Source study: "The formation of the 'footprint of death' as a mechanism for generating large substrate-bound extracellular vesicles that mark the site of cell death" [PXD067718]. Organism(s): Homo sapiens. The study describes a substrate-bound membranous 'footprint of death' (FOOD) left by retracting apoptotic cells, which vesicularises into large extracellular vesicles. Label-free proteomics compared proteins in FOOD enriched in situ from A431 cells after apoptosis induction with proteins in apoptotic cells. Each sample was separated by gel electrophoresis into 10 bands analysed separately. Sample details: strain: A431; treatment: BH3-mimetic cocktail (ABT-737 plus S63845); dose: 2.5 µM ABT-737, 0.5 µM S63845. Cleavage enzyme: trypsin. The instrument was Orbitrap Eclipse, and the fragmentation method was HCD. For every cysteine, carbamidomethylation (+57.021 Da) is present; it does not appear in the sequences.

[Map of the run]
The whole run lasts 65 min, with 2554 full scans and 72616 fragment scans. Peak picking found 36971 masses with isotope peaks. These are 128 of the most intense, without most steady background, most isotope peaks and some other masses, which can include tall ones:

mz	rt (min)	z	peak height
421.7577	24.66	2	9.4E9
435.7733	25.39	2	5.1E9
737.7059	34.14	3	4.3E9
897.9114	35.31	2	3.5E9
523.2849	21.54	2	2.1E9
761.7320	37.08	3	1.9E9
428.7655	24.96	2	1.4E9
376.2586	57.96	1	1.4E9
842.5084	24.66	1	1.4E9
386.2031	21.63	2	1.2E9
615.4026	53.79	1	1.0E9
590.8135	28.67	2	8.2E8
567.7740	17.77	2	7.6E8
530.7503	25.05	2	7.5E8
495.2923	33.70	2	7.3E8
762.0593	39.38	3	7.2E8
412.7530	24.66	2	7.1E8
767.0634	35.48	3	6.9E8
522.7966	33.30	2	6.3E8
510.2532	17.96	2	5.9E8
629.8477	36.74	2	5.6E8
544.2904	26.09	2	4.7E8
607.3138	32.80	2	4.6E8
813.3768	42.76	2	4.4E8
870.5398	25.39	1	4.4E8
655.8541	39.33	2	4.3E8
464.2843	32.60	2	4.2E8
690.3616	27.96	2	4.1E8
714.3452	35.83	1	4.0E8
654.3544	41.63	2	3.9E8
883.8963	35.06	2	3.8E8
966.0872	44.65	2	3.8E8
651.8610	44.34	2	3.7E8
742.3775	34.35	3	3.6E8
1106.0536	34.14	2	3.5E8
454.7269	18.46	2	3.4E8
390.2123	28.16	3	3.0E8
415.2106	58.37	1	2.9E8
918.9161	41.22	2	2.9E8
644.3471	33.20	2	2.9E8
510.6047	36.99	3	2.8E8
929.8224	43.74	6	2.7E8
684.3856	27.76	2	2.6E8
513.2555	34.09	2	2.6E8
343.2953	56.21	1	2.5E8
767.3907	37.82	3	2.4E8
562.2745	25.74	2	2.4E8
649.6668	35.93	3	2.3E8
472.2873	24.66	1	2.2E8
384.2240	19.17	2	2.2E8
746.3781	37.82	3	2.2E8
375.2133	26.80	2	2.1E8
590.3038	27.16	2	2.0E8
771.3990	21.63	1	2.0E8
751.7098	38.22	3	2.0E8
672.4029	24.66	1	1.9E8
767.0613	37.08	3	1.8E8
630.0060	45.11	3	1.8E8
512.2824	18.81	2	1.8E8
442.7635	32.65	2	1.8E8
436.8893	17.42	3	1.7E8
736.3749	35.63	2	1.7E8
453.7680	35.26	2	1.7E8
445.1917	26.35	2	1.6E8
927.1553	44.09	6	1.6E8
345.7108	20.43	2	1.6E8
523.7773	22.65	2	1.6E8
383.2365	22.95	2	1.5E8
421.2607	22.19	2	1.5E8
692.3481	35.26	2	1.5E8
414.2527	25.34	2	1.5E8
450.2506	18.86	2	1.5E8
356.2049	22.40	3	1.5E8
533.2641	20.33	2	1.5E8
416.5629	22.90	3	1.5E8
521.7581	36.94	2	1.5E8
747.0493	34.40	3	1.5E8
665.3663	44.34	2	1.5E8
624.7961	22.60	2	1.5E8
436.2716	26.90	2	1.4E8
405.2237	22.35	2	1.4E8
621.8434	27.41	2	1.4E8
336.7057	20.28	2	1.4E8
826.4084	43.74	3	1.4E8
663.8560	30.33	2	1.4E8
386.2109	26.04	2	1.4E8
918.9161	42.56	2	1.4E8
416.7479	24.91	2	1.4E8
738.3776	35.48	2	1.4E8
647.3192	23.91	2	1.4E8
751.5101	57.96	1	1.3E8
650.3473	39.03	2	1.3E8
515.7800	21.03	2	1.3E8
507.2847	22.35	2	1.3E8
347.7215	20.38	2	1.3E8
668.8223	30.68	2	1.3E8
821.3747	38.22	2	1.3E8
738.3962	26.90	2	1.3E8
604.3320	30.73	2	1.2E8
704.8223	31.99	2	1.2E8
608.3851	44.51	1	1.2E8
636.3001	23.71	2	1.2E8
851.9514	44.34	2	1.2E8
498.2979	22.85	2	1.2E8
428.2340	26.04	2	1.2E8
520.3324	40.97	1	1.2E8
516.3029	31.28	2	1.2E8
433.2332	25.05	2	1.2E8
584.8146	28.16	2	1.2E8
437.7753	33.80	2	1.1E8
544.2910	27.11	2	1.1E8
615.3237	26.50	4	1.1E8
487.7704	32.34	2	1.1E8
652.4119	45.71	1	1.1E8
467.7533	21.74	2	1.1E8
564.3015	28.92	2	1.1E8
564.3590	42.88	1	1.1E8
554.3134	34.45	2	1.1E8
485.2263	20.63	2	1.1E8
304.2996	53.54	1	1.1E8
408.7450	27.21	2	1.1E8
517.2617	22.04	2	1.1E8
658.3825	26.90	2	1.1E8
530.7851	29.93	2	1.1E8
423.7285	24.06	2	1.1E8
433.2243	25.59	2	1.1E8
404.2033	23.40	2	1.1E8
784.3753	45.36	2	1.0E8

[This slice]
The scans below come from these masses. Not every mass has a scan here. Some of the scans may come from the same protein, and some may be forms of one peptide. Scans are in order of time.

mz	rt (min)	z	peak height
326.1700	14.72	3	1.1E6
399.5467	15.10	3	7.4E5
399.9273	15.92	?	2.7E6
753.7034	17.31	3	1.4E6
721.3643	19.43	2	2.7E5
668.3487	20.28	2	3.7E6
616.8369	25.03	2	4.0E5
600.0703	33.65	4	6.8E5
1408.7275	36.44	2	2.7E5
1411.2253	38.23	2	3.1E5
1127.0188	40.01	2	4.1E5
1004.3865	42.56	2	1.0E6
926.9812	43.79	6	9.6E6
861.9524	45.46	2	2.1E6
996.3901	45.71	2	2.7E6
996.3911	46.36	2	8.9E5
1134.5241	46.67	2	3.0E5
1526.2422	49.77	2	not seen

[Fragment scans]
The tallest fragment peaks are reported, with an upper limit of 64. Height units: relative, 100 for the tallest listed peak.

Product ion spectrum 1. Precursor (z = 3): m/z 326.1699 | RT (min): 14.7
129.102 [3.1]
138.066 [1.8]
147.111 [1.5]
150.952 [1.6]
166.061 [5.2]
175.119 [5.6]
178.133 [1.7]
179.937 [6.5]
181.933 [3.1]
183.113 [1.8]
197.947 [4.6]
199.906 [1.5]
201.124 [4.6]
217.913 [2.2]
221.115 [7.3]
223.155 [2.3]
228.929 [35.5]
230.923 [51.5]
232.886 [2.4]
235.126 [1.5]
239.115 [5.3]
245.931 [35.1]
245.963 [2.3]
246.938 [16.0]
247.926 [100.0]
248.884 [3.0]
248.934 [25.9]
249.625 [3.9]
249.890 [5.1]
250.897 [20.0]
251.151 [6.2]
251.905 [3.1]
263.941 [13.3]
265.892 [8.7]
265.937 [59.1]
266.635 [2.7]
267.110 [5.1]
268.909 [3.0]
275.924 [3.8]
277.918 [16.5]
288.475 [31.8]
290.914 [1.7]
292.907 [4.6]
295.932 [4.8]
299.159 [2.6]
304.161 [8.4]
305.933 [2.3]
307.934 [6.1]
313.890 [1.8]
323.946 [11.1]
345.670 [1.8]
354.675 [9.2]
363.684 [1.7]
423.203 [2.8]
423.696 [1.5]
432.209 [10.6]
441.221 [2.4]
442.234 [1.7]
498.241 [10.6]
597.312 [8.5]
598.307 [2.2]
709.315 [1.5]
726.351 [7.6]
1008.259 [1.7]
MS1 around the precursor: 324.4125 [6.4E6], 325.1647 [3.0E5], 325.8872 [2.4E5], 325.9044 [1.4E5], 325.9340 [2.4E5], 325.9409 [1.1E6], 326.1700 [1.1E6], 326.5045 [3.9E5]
Fragment annotation: 175.119 y1 +R | 304.161 y2 +E | 441.221 y3 +H | 221.115 y3^2 | 498.241 y4 +G | 249.625 y4^2 | 597.312 y5 +V | 299.159 y5^2 | 726.351 y6 +E | 363.684 y6^2 | 432.209 y7^2 +H | 288.475 y7^3 | 251.151 b2 +LH | 354.675 y6-H2O^2 | 423.696 y7-NH3^2 | 223.155 a2
Suggested sequence: LHEVGHER (fairly high)
From: Liprin-alpha-1 (PPFIA1, Q13136)

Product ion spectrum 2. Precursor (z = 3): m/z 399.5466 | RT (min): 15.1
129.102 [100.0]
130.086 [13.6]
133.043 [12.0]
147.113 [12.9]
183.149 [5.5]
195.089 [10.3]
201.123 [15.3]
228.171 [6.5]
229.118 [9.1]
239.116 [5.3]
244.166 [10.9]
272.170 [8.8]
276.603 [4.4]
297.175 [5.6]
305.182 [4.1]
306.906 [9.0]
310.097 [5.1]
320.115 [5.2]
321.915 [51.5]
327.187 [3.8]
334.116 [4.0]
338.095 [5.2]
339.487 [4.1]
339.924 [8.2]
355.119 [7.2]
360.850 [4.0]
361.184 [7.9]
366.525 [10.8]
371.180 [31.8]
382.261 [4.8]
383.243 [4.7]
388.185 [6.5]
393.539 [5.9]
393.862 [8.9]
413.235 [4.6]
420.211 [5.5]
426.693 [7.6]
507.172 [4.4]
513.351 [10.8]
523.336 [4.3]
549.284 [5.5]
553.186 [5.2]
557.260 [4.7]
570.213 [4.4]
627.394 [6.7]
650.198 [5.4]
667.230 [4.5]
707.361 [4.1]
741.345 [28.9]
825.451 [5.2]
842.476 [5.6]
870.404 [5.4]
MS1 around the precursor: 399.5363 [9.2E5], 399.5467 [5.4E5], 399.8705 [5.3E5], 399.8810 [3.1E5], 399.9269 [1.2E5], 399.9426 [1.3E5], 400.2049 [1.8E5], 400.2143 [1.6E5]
Fragment annotation: 147.113 y1 +K | 305.182 y3 +AS | 420.211 y4 +D | 371.180 y7^2 +PSH | 870.404 y8 +E | 549.284 y10^2 +KV | 366.525 y10^3 | 228.171 b2 +VK | 129.102 y1-H2O | 130.086 y1-NH3 | 426.693 y8-H2O^2
Suggested sequence: VKVEPSHDASK (high)
From: Filamin-A (FLNA, P21333)
Likely interfering peptide: CGHTNNLRPK (3+), giving 244.166 y2 | 355.119 b3 | 513.351 y4 | 570.213 b5 | 627.394 y5

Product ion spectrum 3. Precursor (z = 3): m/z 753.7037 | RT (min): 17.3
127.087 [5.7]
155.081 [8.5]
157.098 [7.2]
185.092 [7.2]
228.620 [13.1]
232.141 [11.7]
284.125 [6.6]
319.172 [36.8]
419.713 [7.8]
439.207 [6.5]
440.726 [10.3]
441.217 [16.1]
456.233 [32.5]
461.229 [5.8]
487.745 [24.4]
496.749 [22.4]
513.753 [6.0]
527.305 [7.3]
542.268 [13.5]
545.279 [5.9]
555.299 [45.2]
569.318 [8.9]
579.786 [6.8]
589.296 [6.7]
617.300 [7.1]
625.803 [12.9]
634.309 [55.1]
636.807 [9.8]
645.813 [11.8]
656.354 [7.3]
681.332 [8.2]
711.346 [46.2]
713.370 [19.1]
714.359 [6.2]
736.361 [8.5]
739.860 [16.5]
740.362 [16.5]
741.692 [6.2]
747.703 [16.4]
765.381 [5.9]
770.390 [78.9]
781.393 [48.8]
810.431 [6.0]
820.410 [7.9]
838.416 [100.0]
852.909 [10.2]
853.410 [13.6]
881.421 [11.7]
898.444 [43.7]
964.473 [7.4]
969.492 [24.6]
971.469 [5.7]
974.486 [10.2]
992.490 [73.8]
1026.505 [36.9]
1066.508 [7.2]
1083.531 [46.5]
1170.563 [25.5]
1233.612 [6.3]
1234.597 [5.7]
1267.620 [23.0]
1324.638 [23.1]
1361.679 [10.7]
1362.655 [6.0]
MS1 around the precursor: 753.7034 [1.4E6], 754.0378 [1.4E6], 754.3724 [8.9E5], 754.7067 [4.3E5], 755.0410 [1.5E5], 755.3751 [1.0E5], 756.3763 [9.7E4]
Fragment annotation: 232.141 y2 +GR | 319.172 y3 +S | 456.233 y4 +H | 228.620 y4^2 | 569.318 y5 +I | 656.354 y6 +S | 713.370 y7 +G | 770.390 y8 +G | 898.444 y9 +Q | 969.492 y10 +A | 1026.505 y11 +G | 513.753 y11^2 | 1083.531 y12 +G | 542.268 y12^2 | 1170.563 y13 +S | 1267.620 y14 +P | 634.309 y14^2 | 1324.638 y15 +G | 711.346 y16^2 +P | 739.860 y17^2 +G | 852.909 y19^2 +PE | 555.299 b7 | 781.393 b9 +PE | 838.416 b10 +G | 419.713 b10^2 | 992.490 b12 +PG | 496.749 b12^2 | 545.279 b13^2 +P | 1233.612 b15 +SG | 617.300 b15^2 | 645.813 b16^2 +G | 1361.679 b17 +A | 681.332 b17^2 | 439.207 y4-NH3 | 881.421 y9-NH3 | 440.726 y9-H2O^2 | 441.217 y9-NH3^2 | 1066.508 y12-NH3 | 625.803 y14-NH3^2 | 820.410 b10-H2O | 974.486 b12-H2O | 487.745 b12-H2O^2 | 579.786 b14-H2O^2 | 636.807 b16-H2O^2 | 736.361 b18-H2O^2 | 527.305 a7 | 747.703 precursor-H2O^3 | 127.087 internal GP-CO | 155.081 internal GP | 157.098 internal PS-CO | 185.092 internal PS | 284.125 internal PEG | 740.362 y17^2 13C | 853.410 y19^2 13C
Suggested sequence: AGAGR[Methyl]GAPEGPGPSGGAQGGSIHSGR (medium)
From: Sulfiredoxin-1 (SRXN1, Q9BYN0), if the peptide is right

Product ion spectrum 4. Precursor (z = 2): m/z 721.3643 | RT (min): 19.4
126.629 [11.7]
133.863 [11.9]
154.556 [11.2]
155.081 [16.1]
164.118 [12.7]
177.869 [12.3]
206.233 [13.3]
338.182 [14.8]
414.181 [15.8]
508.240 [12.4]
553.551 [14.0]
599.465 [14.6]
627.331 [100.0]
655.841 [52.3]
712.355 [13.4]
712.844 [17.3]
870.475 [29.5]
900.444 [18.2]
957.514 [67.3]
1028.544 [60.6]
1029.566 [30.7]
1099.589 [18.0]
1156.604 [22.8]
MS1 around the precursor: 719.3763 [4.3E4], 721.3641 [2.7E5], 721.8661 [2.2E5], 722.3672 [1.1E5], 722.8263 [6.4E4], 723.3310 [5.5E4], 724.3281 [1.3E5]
Fragment annotation: 870.475 y8 | 957.514 y9 +S | 1028.544 y10 +A | 1099.589 y11 +A | 1156.604 y12 +G | 627.331 y13^2 +P | 655.841 y14^2 +G | 414.181 b5 | 712.355 precursor-H2O^2 | 712.844 precursor-NH3^2 | 155.081 internal GP
Suggested sequence: MGPGAASGGERPNLK (high)
From: Ras-related protein Rab-1B (RAB1B, Q9H0U4) (or a close relative)

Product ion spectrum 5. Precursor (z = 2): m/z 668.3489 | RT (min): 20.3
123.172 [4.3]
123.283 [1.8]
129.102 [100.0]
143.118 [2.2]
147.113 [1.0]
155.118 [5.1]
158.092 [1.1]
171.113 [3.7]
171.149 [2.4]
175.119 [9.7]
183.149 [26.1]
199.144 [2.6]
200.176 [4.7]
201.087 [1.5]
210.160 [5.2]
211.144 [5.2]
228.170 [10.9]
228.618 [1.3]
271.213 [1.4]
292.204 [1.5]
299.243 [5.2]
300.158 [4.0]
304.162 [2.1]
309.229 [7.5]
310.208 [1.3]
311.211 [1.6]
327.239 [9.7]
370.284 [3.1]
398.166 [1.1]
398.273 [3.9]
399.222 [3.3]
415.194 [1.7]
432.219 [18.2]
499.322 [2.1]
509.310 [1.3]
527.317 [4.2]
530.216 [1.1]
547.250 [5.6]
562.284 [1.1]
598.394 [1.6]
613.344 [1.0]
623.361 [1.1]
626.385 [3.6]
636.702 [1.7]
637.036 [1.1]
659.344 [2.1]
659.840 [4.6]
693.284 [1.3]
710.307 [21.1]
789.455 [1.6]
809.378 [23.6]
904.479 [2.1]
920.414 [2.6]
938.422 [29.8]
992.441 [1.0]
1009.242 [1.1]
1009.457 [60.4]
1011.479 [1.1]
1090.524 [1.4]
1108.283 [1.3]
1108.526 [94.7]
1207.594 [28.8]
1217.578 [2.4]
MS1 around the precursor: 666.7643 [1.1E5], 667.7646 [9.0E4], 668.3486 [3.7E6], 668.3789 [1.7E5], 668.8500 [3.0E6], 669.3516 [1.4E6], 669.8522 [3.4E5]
Fragment annotation: 175.119 y1 +R | 304.162 y2 +E | 432.219 y3 +Q | 547.250 y4 +D | 710.307 y5 +Y | 809.378 y6 +V | 938.422 y7 +E | 1009.457 y8 +A | 1108.526 y9 +V | 1207.594 y10 +V | 228.170 b2 +KV | 327.239 b3 +V | 398.273 b4 +A | 527.317 b5 +E | 626.385 b6 +V | 789.455 b7 +Y | 904.479 b8 +D | 158.092 y1-NH3 | 415.194 y3-NH3 | 530.216 y4-NH3 | 693.284 y5-NH3 | 920.414 y7-H2O | 1090.524 y9-H2O | 210.160 b2-H2O | 211.144 b2-NH3 | 309.229 b3-H2O | 509.310 b5-H2O | 200.176 a2 | 299.243 a3 | 370.284 a4 | 499.322 a5 | 598.394 a6 | 659.344 precursor-H2O^2 | 659.840 precursor-NH3^2 | 143.118 internal VA-CO | 171.113 internal VA | 171.149 internal VV-CO | 199.144 internal VV | 201.087 internal AE | 300.158 internal VAE | 399.222 internal VVAE
Suggested sequence: KVVAEVYDQER (high)
From: Poly(U)-binding-splicing factor PUF60 (PUF60, Q9UHX1)

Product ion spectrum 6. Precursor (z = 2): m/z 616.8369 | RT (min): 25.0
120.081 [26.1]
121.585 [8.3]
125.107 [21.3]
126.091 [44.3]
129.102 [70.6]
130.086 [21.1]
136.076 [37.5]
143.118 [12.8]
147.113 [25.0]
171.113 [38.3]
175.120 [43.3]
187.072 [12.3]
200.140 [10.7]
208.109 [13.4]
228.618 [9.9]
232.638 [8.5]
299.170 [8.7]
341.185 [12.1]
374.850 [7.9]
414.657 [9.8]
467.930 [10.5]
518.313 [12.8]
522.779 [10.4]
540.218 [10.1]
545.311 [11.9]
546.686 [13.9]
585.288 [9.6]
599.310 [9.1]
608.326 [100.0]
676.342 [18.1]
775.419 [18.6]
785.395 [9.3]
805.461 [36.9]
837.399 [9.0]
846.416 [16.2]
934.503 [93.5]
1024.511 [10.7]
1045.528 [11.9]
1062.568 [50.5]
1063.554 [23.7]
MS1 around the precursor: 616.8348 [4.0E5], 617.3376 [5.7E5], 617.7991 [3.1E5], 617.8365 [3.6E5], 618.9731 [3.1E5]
Fragment annotation: 175.120 y1 +R | 518.313 y4 +MVL | 805.461 y7 +STV | 934.503 y8 +E | 1062.568 y9 +Q | 171.113 b1 +[Acetyl]-K | 299.170 b2 +Q | 846.416 b7 | 1045.528 y9-NH3 | 522.779 y9-H2O^2 | 143.118 a1 | 608.326 precursor-NH3^2
Suggested sequence: [Acetyl]-KQESTVMVLR (fairly high)
From: Poly(U)-binding-splicing factor PUF60 (PUF60, Q9UHX1)

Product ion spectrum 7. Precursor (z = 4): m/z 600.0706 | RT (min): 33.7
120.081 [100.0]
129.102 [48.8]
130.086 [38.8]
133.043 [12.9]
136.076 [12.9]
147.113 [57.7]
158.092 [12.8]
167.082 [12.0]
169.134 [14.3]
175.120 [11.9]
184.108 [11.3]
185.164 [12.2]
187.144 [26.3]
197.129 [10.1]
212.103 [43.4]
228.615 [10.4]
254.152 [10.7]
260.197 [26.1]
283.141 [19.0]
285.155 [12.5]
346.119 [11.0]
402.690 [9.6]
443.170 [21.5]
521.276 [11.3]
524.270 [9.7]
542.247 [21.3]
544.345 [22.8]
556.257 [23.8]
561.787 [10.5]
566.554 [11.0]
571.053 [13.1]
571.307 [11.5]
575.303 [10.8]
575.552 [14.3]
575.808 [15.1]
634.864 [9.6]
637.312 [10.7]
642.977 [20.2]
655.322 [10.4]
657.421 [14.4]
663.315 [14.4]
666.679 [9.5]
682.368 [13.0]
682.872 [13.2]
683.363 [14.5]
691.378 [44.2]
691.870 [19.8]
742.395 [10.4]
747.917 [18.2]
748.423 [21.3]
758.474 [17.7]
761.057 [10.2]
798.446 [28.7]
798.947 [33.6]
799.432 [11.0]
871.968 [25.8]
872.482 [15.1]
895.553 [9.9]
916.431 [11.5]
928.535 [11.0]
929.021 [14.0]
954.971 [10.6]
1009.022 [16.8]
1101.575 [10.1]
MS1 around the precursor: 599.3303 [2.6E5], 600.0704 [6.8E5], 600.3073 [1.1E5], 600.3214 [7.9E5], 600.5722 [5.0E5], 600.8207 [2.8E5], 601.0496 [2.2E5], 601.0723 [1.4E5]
Fragment annotation: 147.113 y1 +K | 260.197 y2 +I | 187.144 y3^2 +I | 544.345 y5 +GN | 657.421 y6 +L | 758.474 y7 +T | 895.553 y8 +H | 691.378 y12^2 | 747.917 y13^2 +I | 798.446 y14^2 +T | 871.968 y15^2 +F | 928.535 y16^2 +L | 575.303 y20^4 | 197.129 b2 +VP | 542.247 b5 +NAC | 655.322 b6 +L | 129.102 y1-H2O | 130.086 y1-NH3 | 561.787 y10-NH3^2 | 682.368 y12-H2O^2 | 682.872 y12-NH3^2 | 637.312 b6-H2O | 169.134 a2 | 184.108 internal PN-CO | 212.103 internal PN | 283.141 internal PNA | 285.155 internal LGN | 346.119 internal NAC | 443.170 internal PNAC | 556.257 internal PNACL | 120.081 imm. F | 133.043 imm. C(cam) | 575.552 y20^4 13C | 575.808 y20^4 13C2 | 748.423 y13^2 13C | 798.947 y14^2 13C
Suggested sequence: VPNACLFTINKEDHTLGNIIK (high)
From: DNA-directed RNA polymerase II subunit RPB11-b2 (POLR2J3, Q9H1A7) (or a close relative)

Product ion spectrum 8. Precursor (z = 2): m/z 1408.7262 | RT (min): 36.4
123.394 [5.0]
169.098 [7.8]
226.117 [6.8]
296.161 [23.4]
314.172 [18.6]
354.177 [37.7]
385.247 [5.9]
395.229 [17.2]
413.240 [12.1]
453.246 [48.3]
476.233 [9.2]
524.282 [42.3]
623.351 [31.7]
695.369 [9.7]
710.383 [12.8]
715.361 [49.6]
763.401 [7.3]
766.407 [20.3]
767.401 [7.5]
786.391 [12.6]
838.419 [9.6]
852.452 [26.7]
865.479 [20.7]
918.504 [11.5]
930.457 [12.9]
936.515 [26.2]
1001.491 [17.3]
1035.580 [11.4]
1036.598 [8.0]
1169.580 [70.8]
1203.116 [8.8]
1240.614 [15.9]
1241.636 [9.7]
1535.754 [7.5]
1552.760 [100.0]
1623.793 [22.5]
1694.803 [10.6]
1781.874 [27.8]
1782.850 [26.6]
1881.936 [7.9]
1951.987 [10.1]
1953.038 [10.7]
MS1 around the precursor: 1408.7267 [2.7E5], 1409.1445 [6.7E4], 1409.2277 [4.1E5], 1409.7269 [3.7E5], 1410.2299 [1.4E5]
Fragment annotation: 476.233 y4 | 715.361 y7 +PAA | 786.391 y8 +A | 930.457 y10 +GS | 1001.491 y11 +A | 1169.580 y13 +PA | 1240.614 y14 +A | 1552.760 y18 | 1623.793 y19 +A | 1781.874 y21 +SA | 1951.987 y23 +AV | 314.172 b3 +[Acetyl]-LAS | 413.240 b4 +V | 695.369 b8 | 766.407 b9 +A | 865.479 b10 +V | 936.515 b11 +A | 1035.580 b12 +V | 1535.754 y18-NH3 | 296.161 b3-H2O | 395.229 b4-H2O | 918.504 b11-H2O | 385.247 a4 | 169.098 internal PA | 226.117 internal PAG | 354.177 internal PAGGA | 453.246 internal PAGGAV
Suggested sequence: [Acetyl]-LASVPAGGAVAVSAAPGSAAPAAGSAPAAAEEK (fairly high)
From: Large ribosomal subunit protein P2 (RPLP2, P05387)

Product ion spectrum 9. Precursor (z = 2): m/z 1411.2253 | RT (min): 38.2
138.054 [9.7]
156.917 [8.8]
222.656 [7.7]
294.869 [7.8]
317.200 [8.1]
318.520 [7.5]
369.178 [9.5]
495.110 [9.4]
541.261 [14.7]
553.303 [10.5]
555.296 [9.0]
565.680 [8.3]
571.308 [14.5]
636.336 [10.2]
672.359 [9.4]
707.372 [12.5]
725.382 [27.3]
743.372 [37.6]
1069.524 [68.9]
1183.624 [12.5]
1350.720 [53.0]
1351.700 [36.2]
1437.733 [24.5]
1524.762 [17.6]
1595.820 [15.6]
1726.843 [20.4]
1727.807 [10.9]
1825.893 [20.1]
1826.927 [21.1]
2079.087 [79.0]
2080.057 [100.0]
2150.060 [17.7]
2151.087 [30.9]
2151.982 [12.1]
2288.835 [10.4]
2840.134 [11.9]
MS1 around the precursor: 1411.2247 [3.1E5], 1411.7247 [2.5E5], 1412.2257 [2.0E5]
Fragment annotation: 743.372 y7 | 1069.524 y10 +PTQ | 1350.720 y13 +PAL | 1437.733 y14 +S | 1524.762 y15 +S | 1595.820 y16 +A | 1726.843 y17 +M | 1825.893 y18 +V | 2150.060 y22 | 672.359 b7 | 2079.087 b22 | 1351.700 y28-H2O^2 | 541.261 b6-H2O | 725.382 b8-H2O | 555.296 internal PGVVMA | 571.308 internal PTSTIA
Suggested sequence: TAPTSTIAPGVVMASSPALPTQPAEEAAR (fairly high)
From: Cyclic AMP-responsive element-binding protein 1 (CREB1, P16220)

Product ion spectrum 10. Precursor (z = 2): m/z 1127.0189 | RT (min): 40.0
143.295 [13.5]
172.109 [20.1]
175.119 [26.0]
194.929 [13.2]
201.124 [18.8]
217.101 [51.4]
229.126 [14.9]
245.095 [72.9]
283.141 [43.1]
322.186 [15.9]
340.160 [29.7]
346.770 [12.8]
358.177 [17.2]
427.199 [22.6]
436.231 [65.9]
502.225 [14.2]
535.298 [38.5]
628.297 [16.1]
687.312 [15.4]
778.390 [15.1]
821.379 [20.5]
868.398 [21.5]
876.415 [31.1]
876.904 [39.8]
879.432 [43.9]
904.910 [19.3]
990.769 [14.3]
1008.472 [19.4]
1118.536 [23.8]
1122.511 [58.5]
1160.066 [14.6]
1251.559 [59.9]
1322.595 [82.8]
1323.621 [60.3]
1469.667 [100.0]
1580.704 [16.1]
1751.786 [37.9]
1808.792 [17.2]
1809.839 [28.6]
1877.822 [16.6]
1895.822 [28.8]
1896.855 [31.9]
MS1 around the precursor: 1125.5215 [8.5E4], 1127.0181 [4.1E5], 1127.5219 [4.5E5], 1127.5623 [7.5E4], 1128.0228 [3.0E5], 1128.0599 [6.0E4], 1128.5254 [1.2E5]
Fragment annotation: 175.119 y1 +R | 322.186 y2 +F | 436.231 y3 +N | 535.298 y4 +V | 778.390 y6 +NE | 879.432 y7 +T | 1008.472 y8 +E | 1122.511 y9 +N | 1251.559 y10 +E | 1322.595 y11 +A | 1469.667 y12 +F | 1751.786 y15 +PGQ | 876.415 y15^2 | 1808.792 y16 +G | 904.910 y16^2 | 1895.822 y17 +S | 245.095 b2 +[Delta:H(2)C(2)]-AM[Oxidation] | 358.177 b3 +L | 502.225 b5 +SG | 1580.704 y13-NH3 | 1877.822 y17-H2O | 427.199 b4-H2O | 217.101 a2 | 201.124 internal LS | 283.141 internal PGQ | 340.160 internal GPGQ
Suggested sequence: [Delta:H(2)C(2)]-AM[Oxidation]LSGPGQFAENETNEVNFR (medium)
From: Elongin-C (ELOC, Q15369), if the peptide is right

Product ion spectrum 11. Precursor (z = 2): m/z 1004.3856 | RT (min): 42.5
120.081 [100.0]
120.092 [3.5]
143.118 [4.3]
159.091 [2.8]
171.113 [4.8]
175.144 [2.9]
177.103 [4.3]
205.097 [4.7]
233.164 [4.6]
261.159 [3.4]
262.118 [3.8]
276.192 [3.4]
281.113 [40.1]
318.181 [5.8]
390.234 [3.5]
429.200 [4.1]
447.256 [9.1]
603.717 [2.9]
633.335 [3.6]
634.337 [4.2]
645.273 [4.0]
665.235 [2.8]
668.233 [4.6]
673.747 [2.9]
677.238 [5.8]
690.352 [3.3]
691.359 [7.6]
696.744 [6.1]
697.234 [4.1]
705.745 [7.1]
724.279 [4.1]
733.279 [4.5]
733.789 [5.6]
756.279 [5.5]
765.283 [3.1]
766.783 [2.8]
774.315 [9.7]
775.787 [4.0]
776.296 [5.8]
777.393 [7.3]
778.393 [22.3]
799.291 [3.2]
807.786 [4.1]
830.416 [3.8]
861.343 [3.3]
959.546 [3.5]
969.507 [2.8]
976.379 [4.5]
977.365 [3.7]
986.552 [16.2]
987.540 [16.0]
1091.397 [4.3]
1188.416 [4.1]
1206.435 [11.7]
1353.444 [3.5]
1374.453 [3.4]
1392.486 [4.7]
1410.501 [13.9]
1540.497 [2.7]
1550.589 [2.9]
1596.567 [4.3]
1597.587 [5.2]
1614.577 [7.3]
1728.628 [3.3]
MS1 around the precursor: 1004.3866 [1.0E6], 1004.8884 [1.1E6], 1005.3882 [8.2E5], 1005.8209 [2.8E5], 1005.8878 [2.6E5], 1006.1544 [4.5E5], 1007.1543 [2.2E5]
Fragment annotation: 281.113 y2 +FD | 171.113 b1 +[Acetyl]-K | 429.200 b3 +EE | 645.273 b5 +SE | 774.315 b6 +E | 861.343 b7 +S | 976.379 b8 +D | 1091.397 b9 +D | 1206.435 b10 +D | 603.717 b10^2 | 1353.444 b11 +M[Oxidation] | 677.238 b11^2 | 1410.501 b12 +G | 705.745 b12^2 | 1614.577 b14 +FG | 807.786 b14^2 | 1188.416 b10-H2O | 668.233 b11-H2O^2 | 1392.486 b12-H2O | 696.744 b12-H2O^2 | 697.234 b12-NH3^2 | 1540.497 b13-NH3 | 1596.567 b14-H2O | 799.291 b14-NH3^2 | 143.118 a1 | 177.103 internal GF-CO | 205.097 internal GF | 233.164 internal LF-CO | 261.159 internal LF | 262.118 internal GFG | 318.181 internal FGL | 120.081 imm. F
Suggested sequence: [Acetyl]-KEESEESDDDM[Oxidation]GFGLFD (fairly high)
From: Large ribosomal subunit protein P2 (RPLP2, P05387) (or a close relative)

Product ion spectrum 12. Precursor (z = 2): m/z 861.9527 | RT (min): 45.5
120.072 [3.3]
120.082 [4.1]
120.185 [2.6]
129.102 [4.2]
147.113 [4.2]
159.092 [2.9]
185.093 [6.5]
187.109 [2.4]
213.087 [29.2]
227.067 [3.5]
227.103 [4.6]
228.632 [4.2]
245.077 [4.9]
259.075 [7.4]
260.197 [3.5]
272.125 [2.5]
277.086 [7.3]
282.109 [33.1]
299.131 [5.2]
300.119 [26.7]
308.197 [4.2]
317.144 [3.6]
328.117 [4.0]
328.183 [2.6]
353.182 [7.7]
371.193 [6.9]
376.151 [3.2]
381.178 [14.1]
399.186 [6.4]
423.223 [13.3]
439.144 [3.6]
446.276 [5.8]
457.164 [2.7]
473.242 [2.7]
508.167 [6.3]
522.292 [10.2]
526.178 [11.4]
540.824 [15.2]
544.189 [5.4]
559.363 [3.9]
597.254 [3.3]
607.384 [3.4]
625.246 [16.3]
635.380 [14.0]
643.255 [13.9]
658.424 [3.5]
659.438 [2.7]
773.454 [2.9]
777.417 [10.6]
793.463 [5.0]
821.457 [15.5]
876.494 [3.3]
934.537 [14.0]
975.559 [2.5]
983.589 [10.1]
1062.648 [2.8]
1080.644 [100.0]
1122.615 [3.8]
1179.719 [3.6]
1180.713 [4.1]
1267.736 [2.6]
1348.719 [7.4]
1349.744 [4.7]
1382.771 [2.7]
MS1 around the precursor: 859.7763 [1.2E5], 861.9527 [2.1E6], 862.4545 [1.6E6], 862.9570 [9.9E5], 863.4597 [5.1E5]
Fragment annotation: 147.113 y1 +K | 260.197 y2 +I | 446.276 y3 +W | 559.363 y4 +L | 658.424 y5 +V | 773.454 y6 +D | 983.589 y8 +PI | 1080.644 y9 +P | 540.824 y9^2 | 1179.719 y10 +V | 245.077 b2 +ED | 457.164 b4 +PD | 544.189 b5 +S | 643.255 b6 +V | 129.102 y1-H2O | 1062.648 y9-H2O | 227.067 b2-H2O | 439.144 b4-H2O | 526.178 b5-H2O | 625.246 b6-H2O | 185.093 internal DP-CO | 187.109 internal SV | 213.087 internal DP | 282.109 internal PDS-H2O | 300.119 internal PDS | 308.197 internal PPI | 328.117 internal DPD | 399.186 internal PDSV | 423.223 internal PPID | 522.292 internal PPIDV | 635.380 internal PPIDVL | 159.092 imm. W | 1180.713 y10 13C
Suggested sequence: EDPDSVPPIDVLWIK (high)
From: Sulfiredoxin-1 (SRXN1, Q9BYN0)

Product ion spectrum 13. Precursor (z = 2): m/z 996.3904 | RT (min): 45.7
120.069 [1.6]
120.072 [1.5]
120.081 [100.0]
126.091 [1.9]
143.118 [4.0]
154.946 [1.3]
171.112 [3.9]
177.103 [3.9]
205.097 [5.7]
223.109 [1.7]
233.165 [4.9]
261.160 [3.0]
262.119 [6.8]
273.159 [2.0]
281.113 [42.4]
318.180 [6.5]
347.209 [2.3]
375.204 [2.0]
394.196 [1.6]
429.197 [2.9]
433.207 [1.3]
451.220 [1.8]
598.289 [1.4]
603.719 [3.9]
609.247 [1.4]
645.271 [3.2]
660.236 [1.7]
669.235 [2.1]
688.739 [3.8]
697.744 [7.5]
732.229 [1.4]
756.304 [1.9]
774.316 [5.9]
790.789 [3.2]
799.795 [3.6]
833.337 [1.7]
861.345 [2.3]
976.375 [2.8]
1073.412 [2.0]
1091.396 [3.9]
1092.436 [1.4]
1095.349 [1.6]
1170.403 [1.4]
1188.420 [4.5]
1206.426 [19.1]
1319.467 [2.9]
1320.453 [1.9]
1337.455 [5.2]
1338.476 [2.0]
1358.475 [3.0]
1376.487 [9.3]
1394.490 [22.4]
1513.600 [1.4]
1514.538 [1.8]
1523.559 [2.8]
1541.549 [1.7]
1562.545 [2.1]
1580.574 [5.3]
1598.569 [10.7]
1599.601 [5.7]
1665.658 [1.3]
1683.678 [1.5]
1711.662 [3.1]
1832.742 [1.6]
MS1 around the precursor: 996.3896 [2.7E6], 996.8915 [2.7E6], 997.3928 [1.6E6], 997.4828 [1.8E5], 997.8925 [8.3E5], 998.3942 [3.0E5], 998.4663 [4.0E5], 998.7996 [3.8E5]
Against scan 11, the neutral mass is about 15.99 Da lighter. The peaks in common include that scan's b5, b6, b7, b8, b9, b10, b10^2 and y2. Moved by the same mass, divided by the ion's charge: scan 11's b11 to 1337.455, b11^2 to 669.235, b12 to 1394.490, b12^2 to 697.744, b14 to 1598.569.
Fragment annotation: 281.113 y2 +FD | 394.196 y3 +L | 451.220 y4 +G | 598.289 y5 +F | 171.112 b1 +[Acetyl]-K | 429.197 b3 +EE | 645.271 b5 +SE | 774.316 b6 +E | 861.345 b7 +S | 976.375 b8 +D | 1091.396 b9 +D | 1206.426 b10 +D | 603.719 b10^2 | 1337.455 b11 +M | 669.235 b11^2 | 1394.490 b12 +G | 697.744 b12^2 | 1541.549 b13 +F | 1598.569 b14 +G | 799.795 b14^2 | 1711.662 b15 +L | 433.207 y4-H2O | 756.304 b6-H2O | 1188.420 b10-H2O | 1319.467 b11-H2O | 1320.453 b11-NH3 | 660.236 b11-H2O^2 | 1376.487 b12-H2O | 688.739 b12-H2O^2 | 1523.559 b13-H2O | 1580.574 b14-H2O | 790.789 b14-H2O^2 | 143.118 a1 | 177.103 internal GF-CO | 205.097 internal GF | 233.165 internal LF-CO | 261.160 internal LF | 262.119 internal GFG | 318.180 internal FGL | 375.204 internal GFGL | 120.081 imm. F
Suggested sequence: [Acetyl]-KEESEESDDDMGFGLFD (medium)
From: Large ribosomal subunit protein P2 (RPLP2, P05387) (or a close relative), if the peptide is right

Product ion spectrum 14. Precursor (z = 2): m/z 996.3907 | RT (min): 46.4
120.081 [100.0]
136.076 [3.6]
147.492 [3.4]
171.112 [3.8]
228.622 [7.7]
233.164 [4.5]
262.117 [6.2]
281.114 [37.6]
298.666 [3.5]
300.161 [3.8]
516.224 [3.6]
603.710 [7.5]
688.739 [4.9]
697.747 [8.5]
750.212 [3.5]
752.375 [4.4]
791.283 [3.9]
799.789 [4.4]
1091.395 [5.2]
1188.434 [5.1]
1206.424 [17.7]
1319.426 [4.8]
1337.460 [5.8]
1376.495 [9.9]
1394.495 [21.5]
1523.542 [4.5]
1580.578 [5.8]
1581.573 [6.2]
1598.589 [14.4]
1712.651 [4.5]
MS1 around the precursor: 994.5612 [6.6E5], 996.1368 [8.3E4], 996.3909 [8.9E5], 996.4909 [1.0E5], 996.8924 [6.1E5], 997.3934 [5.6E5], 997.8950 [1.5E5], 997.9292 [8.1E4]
Relative to scan 11, this peptide measures about 15.99 Da lighter. The peaks in common include scan 11's b1, b9, b10, b10^2 and y2. Moved by the same mass, divided by the ion's charge: scan 11's b11 to 1337.460, b12 to 1394.495, b12^2 to 697.747, b14 to 1598.589, b14^2 to 799.789.
Fragment annotation: 281.114 y2 +FD | 171.112 b1 +[Acetyl]-K | 300.161 b2 +E | 516.224 b4 +ES | 1091.395 b9 | 1206.424 b10 +D | 603.710 b10^2 | 1337.460 b11 +M | 1394.495 b12 +G | 697.747 b12^2 | 1598.589 b14 +FG | 799.789 b14^2 | 1188.434 b10-H2O | 1376.495 b12-H2O | 688.739 b12-H2O^2 | 1523.542 b13-H2O | 1580.578 b14-H2O | 1581.573 b14-NH3 | 791.283 b14-NH3^2 | 262.117 internal GFG | 120.081 imm. F
Suggested sequence: [Acetyl]-KEESEESDDDMGFGLFD (fairly high)
From: Large ribosomal subunit protein P2 (RPLP2, P05387) (or a close relative)

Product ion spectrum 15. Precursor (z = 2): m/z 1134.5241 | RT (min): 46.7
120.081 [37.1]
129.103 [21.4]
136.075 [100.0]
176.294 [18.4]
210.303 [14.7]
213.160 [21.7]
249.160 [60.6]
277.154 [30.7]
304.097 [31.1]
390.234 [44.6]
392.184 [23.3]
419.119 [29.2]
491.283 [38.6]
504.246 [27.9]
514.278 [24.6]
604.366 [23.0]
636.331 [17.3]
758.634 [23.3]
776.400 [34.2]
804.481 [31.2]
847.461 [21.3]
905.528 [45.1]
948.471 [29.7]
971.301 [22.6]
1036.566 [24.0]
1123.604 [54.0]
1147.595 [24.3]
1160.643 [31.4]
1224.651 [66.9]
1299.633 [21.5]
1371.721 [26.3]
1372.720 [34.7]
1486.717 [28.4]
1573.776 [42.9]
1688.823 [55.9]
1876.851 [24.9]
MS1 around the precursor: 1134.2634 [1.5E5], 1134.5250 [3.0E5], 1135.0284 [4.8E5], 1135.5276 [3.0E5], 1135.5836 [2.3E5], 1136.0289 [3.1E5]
Fragment annotation: 390.234 y4 | 491.283 y5 +T | 604.366 y6 +L | 804.481 y8 +SL | 905.528 y9 +T | 1036.566 y10 +M | 1123.604 y11 +S | 1224.651 y12 +T | 1371.721 y13 +F | 1573.776 y15 +SD | 1688.823 y16 +D | 1876.851 y18 +GM | 277.154 b2 +YL | 392.184 b3 +D | 129.103 y1-H2O | 249.160 a2 | 304.097 internal DGM | 419.119 internal DGMD | 120.081 imm. F | 136.075 imm. Y | 1372.720 y13 13C
Suggested sequence: YLDGMDSDFTSMTSLLTGSVK (high)
From: BET1-like protein (BET1L, Q9NYM9)

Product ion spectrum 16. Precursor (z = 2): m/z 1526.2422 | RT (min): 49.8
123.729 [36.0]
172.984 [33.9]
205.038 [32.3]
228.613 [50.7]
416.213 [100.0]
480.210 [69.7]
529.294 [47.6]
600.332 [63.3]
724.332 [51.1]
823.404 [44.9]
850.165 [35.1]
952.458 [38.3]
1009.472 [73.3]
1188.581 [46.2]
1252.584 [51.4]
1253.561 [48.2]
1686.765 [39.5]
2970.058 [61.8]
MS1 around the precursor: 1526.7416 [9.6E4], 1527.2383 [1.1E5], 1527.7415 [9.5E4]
Fragment annotation: 480.210 y4 | 724.332 y6 +ML | 823.404 y7 +V | 952.458 y8 +E | 1009.472 y9 +G | 1252.584 y11 +GW | 416.213 b4 | 529.294 b5 +L | 600.332 b6 +A | 1253.561 y23-NH3^2
Suggested sequence: STNLLAAETASLEEQLQGWGEVMLM[Oxidation]ADK (fairly high)
From: ADP-ribosylation factor-like protein 6-interacting protein 1 (ARL6IP1, Q15041)

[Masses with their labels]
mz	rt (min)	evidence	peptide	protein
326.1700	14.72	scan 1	LHEVGHER	PPFIA1
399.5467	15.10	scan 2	VKVEPSHDASK	FLNA
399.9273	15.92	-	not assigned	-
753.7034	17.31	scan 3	AGAGR[Methyl]GAPEGPGPSGGAQGGSIHSGR (uncertain)	SRXN1, if the peptide is right
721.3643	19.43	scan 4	MGPGAASGGERPNLK	RAB1B (or a close relative)
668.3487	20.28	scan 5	KVVAEVYDQER	PUF60
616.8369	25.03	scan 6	[Acetyl]-KQESTVMVLR	PUF60
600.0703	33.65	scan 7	VPNACLFTINKEDHTLGNIIK	POLR2J3 (or a close relative)
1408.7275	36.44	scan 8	[Acetyl]-LASVPAGGAVAVSAAPGSAAPAAGSAPAAAEEK	RPLP2
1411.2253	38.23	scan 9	TAPTSTIAPGVVMASSPALPTQPAEEAAR	CREB1
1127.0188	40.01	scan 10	[Delta:H(2)C(2)]-AM[Oxidation]LSGPGQFAENETNEVNFR (uncertain)	ELOC, if the peptide is right
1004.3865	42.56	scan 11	[Acetyl]-KEESEESDDDM[Oxidation]GFGLFD	RPLP2 (or a close relative)
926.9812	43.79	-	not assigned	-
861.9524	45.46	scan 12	EDPDSVPPIDVLWIK	SRXN1
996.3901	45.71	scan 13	[Acetyl]-KEESEESDDDMGFGLFD (uncertain)	RPLP2 (or a close relative), if the peptide is right
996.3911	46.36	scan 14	[Acetyl]-KEESEESDDDMGFGLFD	RPLP2 (or a close relative)
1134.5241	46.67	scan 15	YLDGMDSDFTSMTSLLTGSVK	BET1L
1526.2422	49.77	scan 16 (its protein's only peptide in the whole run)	STNLLAAETASLEEQLQGWGEVMLM[Oxidation]ADK	ARL6IP1 (rests on one peptide)

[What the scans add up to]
- Scans 5 and 6: 2 peptides of Poly(U)-binding-splicing factor PUF60 (PUF60, Q9UHX1). These scans cover residues 458-467 and 541-551 of its 559 residues.
- Scans 8, 11 and 14: 2 peptides of Large ribosomal subunit protein P2 (RPLP2, P05387). These scans cover residues 62-94 and 99-115 of its 115 residues. 1 of the peptides could also come from a close relative. Scan 13 may belong here too.